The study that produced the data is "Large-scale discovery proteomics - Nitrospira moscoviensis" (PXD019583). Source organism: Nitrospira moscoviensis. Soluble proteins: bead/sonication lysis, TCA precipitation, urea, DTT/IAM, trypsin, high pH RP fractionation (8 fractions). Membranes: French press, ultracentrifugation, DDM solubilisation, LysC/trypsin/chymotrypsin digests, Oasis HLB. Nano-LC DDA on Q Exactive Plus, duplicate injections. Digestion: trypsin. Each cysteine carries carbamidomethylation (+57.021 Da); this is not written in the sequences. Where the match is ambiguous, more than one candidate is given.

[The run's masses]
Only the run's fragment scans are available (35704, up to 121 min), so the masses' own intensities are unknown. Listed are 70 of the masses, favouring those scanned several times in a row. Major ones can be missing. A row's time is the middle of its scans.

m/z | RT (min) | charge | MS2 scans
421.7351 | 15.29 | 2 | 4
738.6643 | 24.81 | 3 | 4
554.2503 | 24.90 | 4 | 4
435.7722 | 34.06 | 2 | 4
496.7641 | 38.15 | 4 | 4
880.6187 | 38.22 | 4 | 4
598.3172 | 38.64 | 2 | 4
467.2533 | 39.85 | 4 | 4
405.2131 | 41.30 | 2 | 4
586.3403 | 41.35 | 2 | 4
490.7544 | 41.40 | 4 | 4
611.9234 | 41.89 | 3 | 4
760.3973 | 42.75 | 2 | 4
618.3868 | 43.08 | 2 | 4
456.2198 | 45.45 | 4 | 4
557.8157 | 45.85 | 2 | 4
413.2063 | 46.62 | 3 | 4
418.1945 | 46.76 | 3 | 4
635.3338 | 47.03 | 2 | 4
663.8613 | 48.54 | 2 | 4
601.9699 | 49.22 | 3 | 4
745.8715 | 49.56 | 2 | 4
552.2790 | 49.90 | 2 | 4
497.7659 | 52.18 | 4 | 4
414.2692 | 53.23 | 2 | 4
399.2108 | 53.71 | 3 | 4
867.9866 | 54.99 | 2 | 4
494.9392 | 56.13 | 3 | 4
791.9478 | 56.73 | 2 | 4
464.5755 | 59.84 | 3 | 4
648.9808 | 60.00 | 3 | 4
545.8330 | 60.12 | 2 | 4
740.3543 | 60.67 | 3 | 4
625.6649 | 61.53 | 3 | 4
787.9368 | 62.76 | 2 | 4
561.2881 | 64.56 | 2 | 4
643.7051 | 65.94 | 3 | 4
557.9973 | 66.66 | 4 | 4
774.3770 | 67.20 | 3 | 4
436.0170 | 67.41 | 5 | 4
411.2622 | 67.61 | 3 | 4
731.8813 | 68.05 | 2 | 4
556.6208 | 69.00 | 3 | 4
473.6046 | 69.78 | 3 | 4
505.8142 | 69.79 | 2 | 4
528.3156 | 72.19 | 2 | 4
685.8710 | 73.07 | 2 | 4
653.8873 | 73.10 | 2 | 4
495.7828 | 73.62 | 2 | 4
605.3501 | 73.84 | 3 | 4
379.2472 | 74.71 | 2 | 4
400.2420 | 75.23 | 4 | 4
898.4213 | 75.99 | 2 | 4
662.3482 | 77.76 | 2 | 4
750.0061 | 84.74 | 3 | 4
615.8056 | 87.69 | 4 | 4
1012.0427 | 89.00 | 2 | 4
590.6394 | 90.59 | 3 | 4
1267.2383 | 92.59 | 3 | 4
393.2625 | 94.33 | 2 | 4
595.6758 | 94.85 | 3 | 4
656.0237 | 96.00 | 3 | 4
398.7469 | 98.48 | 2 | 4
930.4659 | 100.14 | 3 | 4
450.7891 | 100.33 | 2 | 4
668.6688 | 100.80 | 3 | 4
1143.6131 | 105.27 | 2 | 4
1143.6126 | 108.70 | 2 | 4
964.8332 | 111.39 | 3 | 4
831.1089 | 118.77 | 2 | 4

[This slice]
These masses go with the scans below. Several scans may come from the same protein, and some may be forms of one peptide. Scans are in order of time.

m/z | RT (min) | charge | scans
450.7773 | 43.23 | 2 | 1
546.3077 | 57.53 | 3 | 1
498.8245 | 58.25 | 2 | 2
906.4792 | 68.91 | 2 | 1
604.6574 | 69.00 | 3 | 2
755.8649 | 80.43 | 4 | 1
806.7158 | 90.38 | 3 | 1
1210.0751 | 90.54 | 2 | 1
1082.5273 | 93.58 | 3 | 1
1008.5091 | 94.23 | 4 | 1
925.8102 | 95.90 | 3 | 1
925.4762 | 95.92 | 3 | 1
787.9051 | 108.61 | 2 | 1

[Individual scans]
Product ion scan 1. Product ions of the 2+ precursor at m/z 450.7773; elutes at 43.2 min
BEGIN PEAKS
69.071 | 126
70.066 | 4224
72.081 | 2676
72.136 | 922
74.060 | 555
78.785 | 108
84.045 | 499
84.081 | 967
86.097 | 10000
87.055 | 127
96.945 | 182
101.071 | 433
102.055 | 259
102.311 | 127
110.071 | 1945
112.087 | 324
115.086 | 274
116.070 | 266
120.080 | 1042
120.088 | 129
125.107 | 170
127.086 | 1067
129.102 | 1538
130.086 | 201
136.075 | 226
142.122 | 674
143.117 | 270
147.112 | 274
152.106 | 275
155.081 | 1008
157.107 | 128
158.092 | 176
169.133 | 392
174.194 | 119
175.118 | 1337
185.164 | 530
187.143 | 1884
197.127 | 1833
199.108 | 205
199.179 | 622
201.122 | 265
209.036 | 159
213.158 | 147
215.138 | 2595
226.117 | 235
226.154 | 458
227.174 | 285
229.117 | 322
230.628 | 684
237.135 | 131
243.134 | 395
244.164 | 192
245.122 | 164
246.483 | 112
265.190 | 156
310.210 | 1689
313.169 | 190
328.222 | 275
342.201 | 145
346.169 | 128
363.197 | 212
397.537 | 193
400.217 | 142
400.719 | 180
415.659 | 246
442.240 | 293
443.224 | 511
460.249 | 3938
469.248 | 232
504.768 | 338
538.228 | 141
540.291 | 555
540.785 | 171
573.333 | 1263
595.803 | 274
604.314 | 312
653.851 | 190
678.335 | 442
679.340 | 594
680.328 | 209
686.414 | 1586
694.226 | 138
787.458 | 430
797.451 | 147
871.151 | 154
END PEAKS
Plausible peptides: {"LTLLPTSR": 0.99}
Source protein: Radical SAM protein (NITMOv2_0728, A0A0K2G8I2)
Peaks accounted for: 86.097 immonium L/I, 70.066 immonium P, 460.249 y4, 215.138 b2, 187.143 a2, 197.127 b2-H2O, 310.210 b3-H2O, 686.414 y6, 175.118 y1, 573.333 y5, 230.628 y4(2+), 199.179 internal-LL-CO, 74.060 immonium T, 443.224 y4-NH3, 787.458 y7, 112.087 immonium R-NH3, 442.240 y4-H2O, 227.174 internal-LL, 328.222 b3, 363.197 y3, 199.108 internal-PT, 158.092 y1-NH3, 245.122 y2-NH3, 346.169 y3-NH3, 157.107 y1-H2O

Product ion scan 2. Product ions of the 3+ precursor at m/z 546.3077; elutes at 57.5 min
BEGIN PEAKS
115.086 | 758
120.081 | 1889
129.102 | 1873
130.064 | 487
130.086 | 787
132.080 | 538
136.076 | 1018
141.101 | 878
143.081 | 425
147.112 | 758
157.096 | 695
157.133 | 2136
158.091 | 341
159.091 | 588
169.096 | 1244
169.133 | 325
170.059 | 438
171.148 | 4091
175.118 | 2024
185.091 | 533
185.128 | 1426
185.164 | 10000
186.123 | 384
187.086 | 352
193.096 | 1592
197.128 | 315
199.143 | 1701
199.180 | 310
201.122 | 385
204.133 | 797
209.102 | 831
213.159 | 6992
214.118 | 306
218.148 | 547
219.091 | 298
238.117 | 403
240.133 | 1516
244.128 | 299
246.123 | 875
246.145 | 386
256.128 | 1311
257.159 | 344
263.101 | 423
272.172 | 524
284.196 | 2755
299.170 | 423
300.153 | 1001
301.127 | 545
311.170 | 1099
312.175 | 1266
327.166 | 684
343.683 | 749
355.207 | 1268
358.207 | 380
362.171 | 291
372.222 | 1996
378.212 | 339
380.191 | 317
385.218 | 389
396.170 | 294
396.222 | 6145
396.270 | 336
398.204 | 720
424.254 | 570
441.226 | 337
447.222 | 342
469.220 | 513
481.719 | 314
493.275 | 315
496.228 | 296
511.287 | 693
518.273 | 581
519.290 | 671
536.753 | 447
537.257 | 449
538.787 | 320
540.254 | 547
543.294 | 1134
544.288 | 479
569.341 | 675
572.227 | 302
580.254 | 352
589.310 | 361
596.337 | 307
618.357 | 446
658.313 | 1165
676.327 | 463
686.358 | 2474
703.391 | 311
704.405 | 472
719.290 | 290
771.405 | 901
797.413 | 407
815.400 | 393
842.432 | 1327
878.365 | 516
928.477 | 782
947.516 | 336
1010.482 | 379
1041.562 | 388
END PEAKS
Plausible peptides: {"VVSPAAALLEPAYHAK": 0.90}
Source protein: histidine kinase (NITMOv2_1163, A0A0K2G9Q6)
Peaks accounted for: 171.148 a2, 686.358 y6, 129.102 y1-H2O, 199.143 b2, 355.207 y3, 136.076 immonium Y, 130.086 y1-NH3, 928.477 y8, 147.112 y1, 343.683 y6(2+), 518.273 y4, 218.148 y2, 815.400 y7, 1041.562 y9, 201.122 y2-NH3, 589.310 y5, 596.337 b7

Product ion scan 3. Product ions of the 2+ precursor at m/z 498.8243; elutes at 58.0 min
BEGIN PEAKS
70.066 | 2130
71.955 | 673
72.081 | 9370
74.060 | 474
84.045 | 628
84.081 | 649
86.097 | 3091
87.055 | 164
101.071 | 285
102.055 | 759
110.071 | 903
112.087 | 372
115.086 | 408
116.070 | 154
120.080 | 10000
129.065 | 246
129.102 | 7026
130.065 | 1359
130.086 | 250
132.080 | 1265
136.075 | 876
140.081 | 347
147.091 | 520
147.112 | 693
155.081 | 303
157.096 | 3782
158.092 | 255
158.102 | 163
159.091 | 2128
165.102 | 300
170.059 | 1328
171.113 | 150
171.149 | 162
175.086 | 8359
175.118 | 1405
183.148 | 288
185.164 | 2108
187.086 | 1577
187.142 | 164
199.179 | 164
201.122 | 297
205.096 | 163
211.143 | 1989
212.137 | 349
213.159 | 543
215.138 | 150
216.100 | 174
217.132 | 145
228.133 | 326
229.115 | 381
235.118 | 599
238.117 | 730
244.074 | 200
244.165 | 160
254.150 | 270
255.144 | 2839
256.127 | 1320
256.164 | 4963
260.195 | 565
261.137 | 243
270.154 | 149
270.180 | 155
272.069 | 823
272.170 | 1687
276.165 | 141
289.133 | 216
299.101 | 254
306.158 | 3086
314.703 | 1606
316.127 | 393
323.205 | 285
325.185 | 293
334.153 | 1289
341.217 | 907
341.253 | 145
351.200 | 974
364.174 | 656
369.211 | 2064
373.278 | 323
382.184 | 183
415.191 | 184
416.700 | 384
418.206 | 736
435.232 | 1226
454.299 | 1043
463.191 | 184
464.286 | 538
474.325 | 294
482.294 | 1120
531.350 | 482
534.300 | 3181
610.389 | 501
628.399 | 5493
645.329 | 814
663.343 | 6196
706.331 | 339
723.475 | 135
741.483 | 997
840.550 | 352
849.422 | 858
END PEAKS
Plausible peptides: {"GVVIPGTLLK": 0.99}
Source protein: Cytochrome c-552/4 domain-containing protein (NITMOv2_3615, A0A0K2GHB7)
Peaks accounted for: 72.081 immonium V, 129.102 a2, 628.399 y6, 256.164 b3, 157.096 b2, 86.097 immonium L/I, 70.066 immonium P, 369.211 internal-IPGT, 314.703 y6(2+), 256.127 internal-PGT, 482.294 internal-PGTLL, 741.483 y7, 238.117 internal-PGT-H2O, 147.112 y1, 84.081 immonium K-NH3, 260.195 y2, 610.389 y6-H2O, 531.350 y5, 74.060 immonium T, 840.550 y8, 373.278 y3, 474.325 y4, 130.086 y1-NH3, 158.102 b2 13C, 723.475 y7-H2O
Probable co-eluting peptide: FWEVYPR/2 at m/z 498.75, with 175.118 y1, 272.170 y2, 334.153 b2, 435.232 y3, 534.300 y4, 663.343 y5, 849.422 y6

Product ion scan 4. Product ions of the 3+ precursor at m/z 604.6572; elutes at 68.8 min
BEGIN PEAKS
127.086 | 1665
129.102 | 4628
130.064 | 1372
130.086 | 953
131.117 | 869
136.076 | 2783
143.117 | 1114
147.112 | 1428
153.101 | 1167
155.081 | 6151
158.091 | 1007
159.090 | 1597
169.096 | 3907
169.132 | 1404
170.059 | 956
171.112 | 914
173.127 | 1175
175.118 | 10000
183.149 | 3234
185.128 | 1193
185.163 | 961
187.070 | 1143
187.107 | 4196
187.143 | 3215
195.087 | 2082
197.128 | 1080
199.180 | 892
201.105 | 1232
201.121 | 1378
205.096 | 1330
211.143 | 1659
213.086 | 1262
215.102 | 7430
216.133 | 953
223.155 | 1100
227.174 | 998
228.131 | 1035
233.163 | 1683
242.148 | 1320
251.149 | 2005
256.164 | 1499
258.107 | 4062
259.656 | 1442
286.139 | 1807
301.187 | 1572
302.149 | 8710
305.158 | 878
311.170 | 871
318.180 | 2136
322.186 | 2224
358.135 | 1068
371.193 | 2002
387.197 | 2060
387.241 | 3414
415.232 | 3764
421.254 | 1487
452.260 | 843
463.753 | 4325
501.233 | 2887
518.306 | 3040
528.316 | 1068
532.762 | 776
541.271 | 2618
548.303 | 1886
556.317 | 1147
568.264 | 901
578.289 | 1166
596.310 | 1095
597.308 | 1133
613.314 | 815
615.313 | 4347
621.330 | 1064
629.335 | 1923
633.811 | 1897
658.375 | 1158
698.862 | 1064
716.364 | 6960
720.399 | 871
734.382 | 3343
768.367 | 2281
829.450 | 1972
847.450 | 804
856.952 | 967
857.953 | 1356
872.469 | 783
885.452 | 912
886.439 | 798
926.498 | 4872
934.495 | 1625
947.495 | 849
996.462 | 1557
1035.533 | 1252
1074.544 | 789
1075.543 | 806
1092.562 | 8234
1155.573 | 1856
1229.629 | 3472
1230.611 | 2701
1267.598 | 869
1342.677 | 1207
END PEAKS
Plausible peptides: {"VDAALLHGTSLESPVFR": 0.99}
Source protein: Cytochrome c-552/4 domain-containing protein (NITMOv2_3615, A0A0K2GHB7)
Peaks accounted for: 175.118 y1, 1092.562 y10, 215.102 b2, 716.364 y6-H2O, 615.313 y11(2+), 187.107 a2, 258.107 internal-DAA, 415.232 y7-H2O(2+), 1229.629 y11, 734.382 y6, 518.306 y4, 322.186 y2, 371.193 internal-DAAL, 829.450 y7-H2O, 286.139 b3, 934.495 y8, 256.164 internal-AAL, 421.254 y3, 259.656 y4(2+), 1035.533 y9, 158.091 y1-NH3, 856.952 y16(2+), 305.158 y2-NH3, 720.399 b7, 947.495 b10-H2O, 1075.543 y10-NH3, 1074.544 y10-H2O

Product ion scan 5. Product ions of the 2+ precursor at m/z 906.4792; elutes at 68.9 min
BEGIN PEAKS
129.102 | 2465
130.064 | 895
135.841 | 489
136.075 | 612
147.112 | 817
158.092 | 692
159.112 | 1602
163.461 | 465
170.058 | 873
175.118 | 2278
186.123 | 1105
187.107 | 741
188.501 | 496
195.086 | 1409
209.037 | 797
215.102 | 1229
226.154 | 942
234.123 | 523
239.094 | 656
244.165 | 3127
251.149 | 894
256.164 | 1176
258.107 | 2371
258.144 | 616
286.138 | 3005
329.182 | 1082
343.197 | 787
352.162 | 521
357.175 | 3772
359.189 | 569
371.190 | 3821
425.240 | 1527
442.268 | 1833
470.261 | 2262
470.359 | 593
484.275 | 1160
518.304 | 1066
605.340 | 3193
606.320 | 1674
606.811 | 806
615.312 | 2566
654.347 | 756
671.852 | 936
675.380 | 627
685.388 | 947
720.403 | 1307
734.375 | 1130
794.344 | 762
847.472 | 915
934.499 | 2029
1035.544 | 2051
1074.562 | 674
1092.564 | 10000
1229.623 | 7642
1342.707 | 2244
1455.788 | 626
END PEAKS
Same neutral mass as scan 4, at another charge and at about the same time. Shared peaks include that scan's y1, y4, y6, y8, y9, y10, y11 and y11(2+).
Plausible peptides: {"VDAALLHGTSLESPVFR": 0.99}
Source protein: Cytochrome c-552/4 domain-containing protein (NITMOv2_3615, A0A0K2GHB7)
Peaks accounted for: 1092.564 y10, 1229.623 y11, 371.190 internal-DAAL, 357.175 b4, 605.340 y5, 286.138 b3, 615.312 y11(2+), 258.107 internal-DAA, 175.118 y1, 470.261 b5, 1342.707 y12, 1035.544 y9, 934.499 y8, 606.320 y11-H2O(2+), 195.086 internal-HG, 720.403 b7, 215.102 b2, 256.164 internal-AAL, 734.375 y6, 329.182 a4, 518.304 y4, 671.852 y12(2+), 847.472 y7, 251.149 internal-LH, 606.811 y11-NH3(2+), 187.107 a2, 158.092 y1-NH3, 1074.562 y10-H2O, 1455.788 y13, 258.144 a3, 359.189 internal-GTSL

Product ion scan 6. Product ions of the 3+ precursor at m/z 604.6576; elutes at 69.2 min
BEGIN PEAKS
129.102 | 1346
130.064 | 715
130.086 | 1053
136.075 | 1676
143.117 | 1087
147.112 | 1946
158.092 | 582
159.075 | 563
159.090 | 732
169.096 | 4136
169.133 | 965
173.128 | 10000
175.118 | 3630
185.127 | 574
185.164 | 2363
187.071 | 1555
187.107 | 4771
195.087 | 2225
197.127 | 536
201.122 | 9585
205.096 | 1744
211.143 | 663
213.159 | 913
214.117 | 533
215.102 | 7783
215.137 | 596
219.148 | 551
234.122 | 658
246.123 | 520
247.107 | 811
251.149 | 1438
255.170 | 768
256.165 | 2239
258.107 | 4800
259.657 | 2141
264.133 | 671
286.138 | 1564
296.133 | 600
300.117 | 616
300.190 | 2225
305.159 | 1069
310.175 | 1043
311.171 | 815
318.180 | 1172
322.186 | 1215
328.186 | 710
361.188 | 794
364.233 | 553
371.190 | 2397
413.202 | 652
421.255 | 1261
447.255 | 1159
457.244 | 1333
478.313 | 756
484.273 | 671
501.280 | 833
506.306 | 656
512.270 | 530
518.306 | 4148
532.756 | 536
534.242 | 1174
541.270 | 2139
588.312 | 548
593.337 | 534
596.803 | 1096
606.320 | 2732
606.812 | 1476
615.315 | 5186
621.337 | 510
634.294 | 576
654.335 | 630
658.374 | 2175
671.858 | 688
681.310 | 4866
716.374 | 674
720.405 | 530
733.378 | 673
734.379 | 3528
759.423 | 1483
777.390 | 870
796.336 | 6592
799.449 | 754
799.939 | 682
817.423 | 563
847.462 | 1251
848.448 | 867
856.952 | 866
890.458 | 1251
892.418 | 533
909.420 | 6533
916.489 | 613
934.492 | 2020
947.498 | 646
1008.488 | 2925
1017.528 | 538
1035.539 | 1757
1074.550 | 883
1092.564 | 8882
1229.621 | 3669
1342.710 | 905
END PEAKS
Same precursor as scan 4 and at about the same time. Shared peaks include scan 4's y4(2+), y6, y8, y9, y10, y11, y11(2+) and y16(2+).
Plausible peptides: {"VDAALLHGTSLESPVFR": 0.99}
Source protein: Cytochrome c-552/4 domain-containing protein (NITMOv2_3615, A0A0K2GHB7)
Peaks accounted for: 1092.564 y10, 215.102 b2, 615.315 y11(2+), 258.107 internal-DAA, 187.107 a2, 518.306 y4, 1229.621 y11, 175.118 y1, 734.379 y6, 371.190 internal-DAAL, 256.165 internal-AAL, 259.657 y4(2+), 934.492 y8, 1035.539 y9, 286.138 b3, 421.255 y3, 847.462 y7, 322.186 y2, 305.159 y2-NH3, 1342.710 y12, 1074.550 y10-H2O, 856.952 y16(2+), 501.280 y4-NH3, 671.858 y12(2+), 716.374 y6-H2O, 413.202 internal-ESPV, 947.498 b10-H2O, 916.489 y8-H2O, 296.133 internal-HGT, 158.092 y1-NH3, 364.233 internal-LLH, 588.312 y5-NH3, 1017.528 y9-H2O, 720.405 b7
Probable co-eluting peptide: SLVLDFNMNR/2 at m/z 604.81, with 201.122 b2, 300.190 b3, 534.242 y4, 681.310 y5, 796.336 y6, 909.420 y7, 1008.488 y8

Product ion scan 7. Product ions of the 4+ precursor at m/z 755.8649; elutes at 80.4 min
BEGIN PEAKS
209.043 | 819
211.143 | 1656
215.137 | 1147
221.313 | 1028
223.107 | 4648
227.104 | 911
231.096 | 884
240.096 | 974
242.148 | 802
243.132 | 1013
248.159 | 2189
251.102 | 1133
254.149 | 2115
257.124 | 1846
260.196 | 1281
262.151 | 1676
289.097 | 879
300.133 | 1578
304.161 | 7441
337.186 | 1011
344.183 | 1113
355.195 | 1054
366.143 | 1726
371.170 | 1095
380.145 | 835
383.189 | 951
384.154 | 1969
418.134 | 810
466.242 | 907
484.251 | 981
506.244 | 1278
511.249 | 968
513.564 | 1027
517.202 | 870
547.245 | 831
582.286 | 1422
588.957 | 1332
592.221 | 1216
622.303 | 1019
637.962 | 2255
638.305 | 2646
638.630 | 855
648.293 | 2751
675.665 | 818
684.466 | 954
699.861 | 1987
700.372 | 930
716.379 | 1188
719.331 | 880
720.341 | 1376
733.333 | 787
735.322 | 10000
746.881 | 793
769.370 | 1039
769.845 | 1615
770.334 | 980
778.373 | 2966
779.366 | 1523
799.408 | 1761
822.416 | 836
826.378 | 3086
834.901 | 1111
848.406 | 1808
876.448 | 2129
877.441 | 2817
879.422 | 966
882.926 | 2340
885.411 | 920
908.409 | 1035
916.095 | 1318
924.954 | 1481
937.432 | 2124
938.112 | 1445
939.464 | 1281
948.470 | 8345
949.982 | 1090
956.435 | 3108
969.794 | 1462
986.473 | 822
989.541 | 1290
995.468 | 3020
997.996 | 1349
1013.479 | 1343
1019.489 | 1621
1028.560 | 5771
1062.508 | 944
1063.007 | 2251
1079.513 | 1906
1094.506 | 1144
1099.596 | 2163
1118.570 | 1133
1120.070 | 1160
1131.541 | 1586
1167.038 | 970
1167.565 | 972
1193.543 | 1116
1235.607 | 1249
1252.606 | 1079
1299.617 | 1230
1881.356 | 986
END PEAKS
Plausible peptides: {"TASYETELMVPHRDPITMAVCQEITK": 0.90}
Source protein: DUF6754 domain-containing protein (NITMOv2_3300, A0A0K2GFG0)
Peaks accounted for: 948.470 y8, 778.373 y6, 877.441 y7, 248.159 y2, 1079.513 y9, 582.286 y10-NH3(2+), 997.996 y17(2+), 939.464 y16-H2O(2+), 1299.617 y22(2+), 1120.070 y19(2+), 1193.543 b21-NH3(2+), 1062.508 y9-NH3, 822.416 y14-H2O(2+)
Probable co-eluting peptide: LPGVEQAHSCFGRPDIIM(ox)FISTQDER/4 at m/z 755.62, with 211.143 b2, 304.161 y2, 547.245 y4, 648.293 y5, 735.322 y6, 848.406 y7, 995.468 y8

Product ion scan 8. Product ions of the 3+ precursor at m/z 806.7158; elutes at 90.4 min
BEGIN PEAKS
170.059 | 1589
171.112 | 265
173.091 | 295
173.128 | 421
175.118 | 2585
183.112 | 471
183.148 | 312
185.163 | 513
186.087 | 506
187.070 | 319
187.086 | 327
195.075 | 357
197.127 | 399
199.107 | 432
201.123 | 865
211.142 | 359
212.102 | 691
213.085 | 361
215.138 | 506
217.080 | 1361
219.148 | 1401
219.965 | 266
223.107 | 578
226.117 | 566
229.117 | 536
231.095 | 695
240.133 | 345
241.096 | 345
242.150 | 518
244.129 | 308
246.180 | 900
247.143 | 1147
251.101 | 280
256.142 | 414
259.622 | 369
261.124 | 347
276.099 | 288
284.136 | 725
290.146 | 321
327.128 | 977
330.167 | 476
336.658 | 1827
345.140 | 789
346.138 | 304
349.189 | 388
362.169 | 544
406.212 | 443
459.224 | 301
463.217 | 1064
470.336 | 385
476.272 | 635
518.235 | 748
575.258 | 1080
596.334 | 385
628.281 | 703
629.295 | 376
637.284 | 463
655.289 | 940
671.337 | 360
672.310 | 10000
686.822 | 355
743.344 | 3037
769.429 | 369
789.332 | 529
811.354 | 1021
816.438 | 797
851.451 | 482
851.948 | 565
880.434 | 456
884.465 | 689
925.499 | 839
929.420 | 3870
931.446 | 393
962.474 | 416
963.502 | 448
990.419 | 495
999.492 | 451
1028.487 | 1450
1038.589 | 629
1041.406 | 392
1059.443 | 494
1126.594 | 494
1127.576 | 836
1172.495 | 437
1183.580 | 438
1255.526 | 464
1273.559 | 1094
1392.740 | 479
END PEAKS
Plausible peptides: {"VFDTPNDGGSSLTVVWAPGPMDR": 0.99}
Source protein: DUF6754 domain-containing protein (NITMOv2_3300, A0A0K2GFG0)
Peaks accounted for: 672.310 y6, 929.420 y8, 743.344 y7, 175.118 y1, 336.658 y6(2+), 1028.487 y9, 219.148 a2, 217.080 internal-DT, 247.143 b2, 1273.559 b13-H2O, 575.258 y5, 463.217 b4, 327.128 internal-PND, 655.289 y6-NH3, 201.123 internal-SL, 1127.576 y10, 518.235 y4, 212.102 internal-PN, 226.117 internal-APG, 362.169 b3, 789.332 b7, 215.138 internal-LT, 990.419 b10, 1059.443 b11-H2O, 183.112 internal-SL-H2O, 199.107 internal-TP, 173.128 internal-SL-CO, 197.127 internal-LT-H2O, 259.622 y4(2+), 290.146 y2, 171.112 internal-TP-CO

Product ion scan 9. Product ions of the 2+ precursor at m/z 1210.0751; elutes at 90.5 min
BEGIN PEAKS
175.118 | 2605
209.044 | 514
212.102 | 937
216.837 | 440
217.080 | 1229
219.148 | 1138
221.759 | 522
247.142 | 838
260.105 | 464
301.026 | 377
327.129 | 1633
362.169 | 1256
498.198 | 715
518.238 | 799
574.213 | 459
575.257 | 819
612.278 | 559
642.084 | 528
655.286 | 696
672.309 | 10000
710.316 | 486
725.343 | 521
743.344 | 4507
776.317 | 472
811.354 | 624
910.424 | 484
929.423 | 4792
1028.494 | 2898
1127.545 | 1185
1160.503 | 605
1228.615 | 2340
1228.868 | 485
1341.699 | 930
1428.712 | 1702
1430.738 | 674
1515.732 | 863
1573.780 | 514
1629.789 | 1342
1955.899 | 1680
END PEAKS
Plausible peptides: {"VFDTPNDGGSSLTVVWAPGPMDR at M+1": 0.99}
Source protein: DUF6754 domain-containing protein (NITMOv2_3300, A0A0K2GFG0)
Peaks accounted for: 672.309 y6, 929.423 y8, 743.344 y7, 1028.494 y9, 175.118 y1, 1228.615 y11, 1428.712 y13, 1955.899 y19, 327.129 internal-PND, 1629.789 y16, 362.169 b3, 217.080 internal-DT, 1127.545 y10, 219.148 a2, 212.102 internal-PN, 1341.699 y12, 1515.732 y14, 247.142 b2, 575.257 y5, 518.238 y4, 498.198 internal-PGPMD, 655.286 y6-NH3, 725.343 y7-H2O

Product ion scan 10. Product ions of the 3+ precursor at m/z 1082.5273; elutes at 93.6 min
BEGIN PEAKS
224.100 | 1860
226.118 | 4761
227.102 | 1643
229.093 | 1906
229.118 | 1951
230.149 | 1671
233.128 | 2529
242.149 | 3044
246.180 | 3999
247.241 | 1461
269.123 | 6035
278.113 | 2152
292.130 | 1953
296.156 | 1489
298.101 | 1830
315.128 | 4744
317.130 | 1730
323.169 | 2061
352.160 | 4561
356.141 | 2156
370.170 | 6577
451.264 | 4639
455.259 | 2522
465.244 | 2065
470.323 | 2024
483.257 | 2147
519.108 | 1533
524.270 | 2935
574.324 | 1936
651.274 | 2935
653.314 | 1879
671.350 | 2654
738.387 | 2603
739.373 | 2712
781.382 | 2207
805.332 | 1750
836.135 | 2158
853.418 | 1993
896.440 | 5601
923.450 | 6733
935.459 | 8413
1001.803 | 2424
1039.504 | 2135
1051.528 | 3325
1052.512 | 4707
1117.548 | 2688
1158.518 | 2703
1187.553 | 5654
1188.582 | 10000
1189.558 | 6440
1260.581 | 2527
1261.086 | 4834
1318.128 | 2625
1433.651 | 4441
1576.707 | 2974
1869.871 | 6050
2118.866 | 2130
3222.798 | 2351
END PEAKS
Plausible peptides: {"LQPGNTLFGPYADPEENLVHQAAQSDLYR at M+2": 0.85}
Source protein: Cytochrome c-552/4 domain-containing protein (NITMOv2_3615, A0A0K2GHB7)
Peaks accounted for: 1188.582 b11, 935.459 y16(2+), 923.450 y8, 370.170 internal-PGNT, 269.123 internal-PGN, 1261.086 y22(2+) 13C, 451.264 y3, 1051.528 y9, 242.149 b2, 1260.581 y22(2+), 781.382 y6, 356.141 internal-PEE, 483.257 internal-PGNTL, 653.314 y5

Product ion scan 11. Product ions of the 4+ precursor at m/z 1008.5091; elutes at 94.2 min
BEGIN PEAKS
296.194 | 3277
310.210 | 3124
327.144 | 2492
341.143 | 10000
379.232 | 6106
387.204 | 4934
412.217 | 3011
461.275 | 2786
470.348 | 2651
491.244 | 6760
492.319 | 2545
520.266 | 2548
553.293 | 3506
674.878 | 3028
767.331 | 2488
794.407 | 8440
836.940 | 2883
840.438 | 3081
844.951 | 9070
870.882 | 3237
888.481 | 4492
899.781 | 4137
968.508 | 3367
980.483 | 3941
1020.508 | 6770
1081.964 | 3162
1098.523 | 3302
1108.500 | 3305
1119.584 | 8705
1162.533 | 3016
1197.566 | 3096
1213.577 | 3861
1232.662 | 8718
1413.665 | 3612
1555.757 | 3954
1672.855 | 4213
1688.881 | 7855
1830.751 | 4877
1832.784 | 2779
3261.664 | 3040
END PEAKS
Plausible peptides: {"RLTPEQCWAAAEECGAPIVSIPGGEPLIHPEMATIVK at M+3": 0.60}
Source protein: Radical SAM protein (NITMOv2_0728, A0A0K2G8I2), if the peptide is right
Peaks accounted for: 844.951 y16(2+), 1688.881 y16, 1830.751 b16, 888.481 y8, 1213.577 b10, 1413.665 b12, 674.878 y12(2+)

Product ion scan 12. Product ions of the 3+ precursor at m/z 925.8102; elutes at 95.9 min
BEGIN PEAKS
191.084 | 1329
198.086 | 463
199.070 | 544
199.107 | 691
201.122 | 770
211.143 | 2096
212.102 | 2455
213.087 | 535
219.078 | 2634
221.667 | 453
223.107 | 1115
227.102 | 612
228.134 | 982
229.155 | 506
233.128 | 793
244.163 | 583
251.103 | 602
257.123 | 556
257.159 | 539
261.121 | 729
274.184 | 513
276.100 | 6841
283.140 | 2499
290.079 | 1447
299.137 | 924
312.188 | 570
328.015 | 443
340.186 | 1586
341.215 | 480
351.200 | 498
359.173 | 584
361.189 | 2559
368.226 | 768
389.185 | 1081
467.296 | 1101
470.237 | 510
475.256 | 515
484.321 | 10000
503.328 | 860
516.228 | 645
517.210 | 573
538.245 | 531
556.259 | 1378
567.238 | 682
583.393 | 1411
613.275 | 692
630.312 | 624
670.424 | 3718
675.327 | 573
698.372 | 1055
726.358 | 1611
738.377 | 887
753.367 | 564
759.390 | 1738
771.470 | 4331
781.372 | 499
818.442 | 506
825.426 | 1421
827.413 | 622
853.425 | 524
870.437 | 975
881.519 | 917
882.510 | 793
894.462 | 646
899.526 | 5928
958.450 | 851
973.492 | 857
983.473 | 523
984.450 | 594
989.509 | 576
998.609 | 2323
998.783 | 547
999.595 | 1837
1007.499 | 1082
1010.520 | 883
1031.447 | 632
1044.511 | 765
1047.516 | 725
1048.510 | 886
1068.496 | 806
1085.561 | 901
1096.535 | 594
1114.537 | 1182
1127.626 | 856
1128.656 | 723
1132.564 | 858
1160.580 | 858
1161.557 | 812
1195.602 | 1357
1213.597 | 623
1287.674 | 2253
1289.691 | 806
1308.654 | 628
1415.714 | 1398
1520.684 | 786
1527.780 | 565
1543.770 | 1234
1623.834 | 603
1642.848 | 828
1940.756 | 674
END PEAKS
Plausible peptides: {"SMGIP(ox)IETDGIVQGACEVQTSVPLVR at M+3": 0.85}
Source protein: YkgJ family cysteine cluster protein (NITMOv2_4348, A0A0K2GIM8)
Peaks accounted for: 484.321 y4, 276.100 b3, 899.526 y8, 771.470 y7, 670.424 y6, 219.078 b2, 361.189 a4, 998.609 y9, 1287.674 y11, 211.143 internal-PL, 726.358 b7-H2O, 290.079 internal-CE, 583.393 y5, 1415.714 y13, 191.084 a2, 1543.770 y14, 467.296 y4-NH3, 389.185 b4, 228.134 internal-VQ, 881.519 y8-H2O, 1127.626 y10, 1642.848 y15, 882.510 y8-NH3, 257.123 internal-QGA, 257.159 y2-NH3, 274.184 y2, 341.215 internal-IVQ

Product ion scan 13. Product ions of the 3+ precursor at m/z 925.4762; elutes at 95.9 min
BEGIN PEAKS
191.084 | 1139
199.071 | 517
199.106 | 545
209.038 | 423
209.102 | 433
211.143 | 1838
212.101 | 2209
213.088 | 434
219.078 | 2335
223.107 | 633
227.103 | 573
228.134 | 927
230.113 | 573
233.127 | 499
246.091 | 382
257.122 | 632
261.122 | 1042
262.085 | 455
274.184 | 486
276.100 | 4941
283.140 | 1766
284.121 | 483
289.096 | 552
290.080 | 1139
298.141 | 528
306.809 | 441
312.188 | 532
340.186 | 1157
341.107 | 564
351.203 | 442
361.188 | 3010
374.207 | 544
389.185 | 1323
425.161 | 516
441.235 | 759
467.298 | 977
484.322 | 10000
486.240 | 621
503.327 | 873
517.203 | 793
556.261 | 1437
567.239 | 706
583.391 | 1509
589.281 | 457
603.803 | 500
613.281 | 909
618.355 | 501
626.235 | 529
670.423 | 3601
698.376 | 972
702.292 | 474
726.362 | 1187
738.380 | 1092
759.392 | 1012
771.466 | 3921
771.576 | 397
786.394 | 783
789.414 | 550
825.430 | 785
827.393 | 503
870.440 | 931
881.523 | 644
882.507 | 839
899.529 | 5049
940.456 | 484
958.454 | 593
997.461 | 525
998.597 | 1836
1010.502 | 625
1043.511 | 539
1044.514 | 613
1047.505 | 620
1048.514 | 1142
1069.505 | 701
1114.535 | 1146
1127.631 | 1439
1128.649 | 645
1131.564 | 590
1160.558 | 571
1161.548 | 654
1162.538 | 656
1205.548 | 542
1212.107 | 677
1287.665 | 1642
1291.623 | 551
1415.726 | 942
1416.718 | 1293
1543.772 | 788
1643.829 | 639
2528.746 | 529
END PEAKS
Plausible peptides: {"SMGIP(ox)IETDGIVQGACEVQTSVPLVR at M+2": 0.90}
Source protein: YkgJ family cysteine cluster protein (NITMOv2_4348, A0A0K2GIM8)
Peaks accounted for: 484.322 y4, 899.529 y8, 276.100 b3, 771.466 y7, 670.423 y6, 361.188 a4, 219.078 b2, 212.101 internal-QT-H2O, 211.143 internal-PL, 998.597 y9, 1287.665 y11, 583.391 y5, 1127.631 y10, 389.185 b4, 1416.718 y13 13C, 191.084 a2, 290.080 internal-CE, 467.298 y4-NH3, 1415.726 y13, 228.134 internal-VQ, 882.507 y8-NH3, 517.203 internal-CEVQ, 1543.772 y14, 881.523 y8-H2O, 257.122 internal-QGA, 230.113 internal-QT, 289.096 internal-GAC, 827.393 b8-H2O, 274.184 y2, 262.085 internal-CE-CO

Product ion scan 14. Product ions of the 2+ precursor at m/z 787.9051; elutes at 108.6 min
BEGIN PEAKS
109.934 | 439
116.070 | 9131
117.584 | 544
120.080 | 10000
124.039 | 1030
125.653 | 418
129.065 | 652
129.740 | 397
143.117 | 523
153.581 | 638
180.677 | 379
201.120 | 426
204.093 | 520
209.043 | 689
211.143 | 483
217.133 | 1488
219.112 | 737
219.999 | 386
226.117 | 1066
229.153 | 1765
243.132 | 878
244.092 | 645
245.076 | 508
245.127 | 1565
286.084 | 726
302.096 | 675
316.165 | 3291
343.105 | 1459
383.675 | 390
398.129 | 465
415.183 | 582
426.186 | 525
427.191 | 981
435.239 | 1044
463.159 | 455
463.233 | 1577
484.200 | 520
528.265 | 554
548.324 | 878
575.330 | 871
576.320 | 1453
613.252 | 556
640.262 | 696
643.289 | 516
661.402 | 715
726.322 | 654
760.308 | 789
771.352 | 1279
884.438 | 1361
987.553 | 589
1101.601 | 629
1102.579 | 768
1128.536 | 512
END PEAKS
Plausible peptides: {"GADGDELLLPFAFLP": 0.99}
Source protein: YkgJ family cysteine cluster protein (NITMOv2_4348, A0A0K2GIM8)
Peaks accounted for: 120.080 immonium F, 116.070 y1, 316.165 internal-PFA, 229.153 y2, 463.233 internal-PFAF, 245.127 internal-PF, 217.133 internal-PF-CO, 576.320 internal-PFAFL, 884.438 b9, 771.352 b8, 243.132 internal-EL, 219.112 internal-FA, 640.262 b7-H2O, 302.096 internal-GDE, 129.065 b2, 244.092 b3, 415.183 internal-GDEL, 1128.536 b11, 245.076 internal-DE, 211.143 y2-H2O, 398.129 b5-H2O

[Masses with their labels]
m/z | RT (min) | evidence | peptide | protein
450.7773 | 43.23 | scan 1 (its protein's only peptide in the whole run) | LTLLPTSR | Radical SAM protein (A0A0K2G8I2) (rests on one peptide)
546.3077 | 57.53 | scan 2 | VVSPAAALLEPAYHAK | histidine kinase (A0A0K2G9Q6)
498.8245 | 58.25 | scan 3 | GVVIPGTLLK | Cytochrome c-552/4 domain-containing protein (A0A0K2GHB7)
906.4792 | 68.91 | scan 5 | VDAALLHGTSLESPVFR | Cytochrome c-552/4 domain-containing protein (A0A0K2GHB7)
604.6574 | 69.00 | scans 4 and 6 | VDAALLHGTSLESPVFR | Cytochrome c-552/4 domain-containing protein (A0A0K2GHB7)
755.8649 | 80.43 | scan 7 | TASYETELMVPHRDPITMAVCQEITK | DUF6754 domain-containing protein (A0A0K2GFG0)
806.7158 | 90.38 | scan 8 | VFDTPNDGGSSLTVVWAPGPMDR | DUF6754 domain-containing protein (A0A0K2GFG0)
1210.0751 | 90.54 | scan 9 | VFDTPNDGGSSLTVVWAPGPMDR at M+1 | DUF6754 domain-containing protein (A0A0K2GFG0)
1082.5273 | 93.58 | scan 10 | LQPGNTLFGPYADPEENLVHQAAQSDLYR at M+2 | Cytochrome c-552/4 domain-containing protein (A0A0K2GHB7)
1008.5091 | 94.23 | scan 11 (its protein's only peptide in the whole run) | RLTPEQCWAAAEECGAPIVSIPGGEPLIHPEMATIVK at M+3 (uncertain) | Radical SAM protein (A0A0K2G8I2), if the peptide is right (rests on one peptide)
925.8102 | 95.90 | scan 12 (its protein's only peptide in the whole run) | SMGIP(ox)IETDGIVQGACEVQTSVPLVR at M+3 | YkgJ family cysteine cluster protein (A0A0K2GIM8) (rests on one peptide)
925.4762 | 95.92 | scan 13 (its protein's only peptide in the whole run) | SMGIP(ox)IETDGIVQGACEVQTSVPLVR at M+2 | YkgJ family cysteine cluster protein (A0A0K2GIM8) (rests on one peptide)
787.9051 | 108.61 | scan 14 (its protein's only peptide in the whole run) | GADGDELLLPFAFLP | YkgJ family cysteine cluster protein (A0A0K2GIM8) (rests on one peptide)

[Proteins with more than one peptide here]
- Scans 3, 4, 5, 6 and 10: 3 peptides of Cytochrome c-552/4 domain-containing protein (NITMOv2_3615, A0A0K2GHB7). These scans cover residues 91-107, 181-209 and 270-279 of its 441 residues.
- Scans 7, 8 and 9: 2 peptides of DUF6754 domain-containing protein (NITMOv2_3300, A0A0K2GFG0). These scans cover residues 35-57 and 235-260 of its 413 residues.
- Scans 12, 13 and 14: 2 peptides of YkgJ family cysteine cluster protein (NITMOv2_4348, A0A0K2GIM8). These scans cover residues 133-158 and 186-200 of its 200 residues.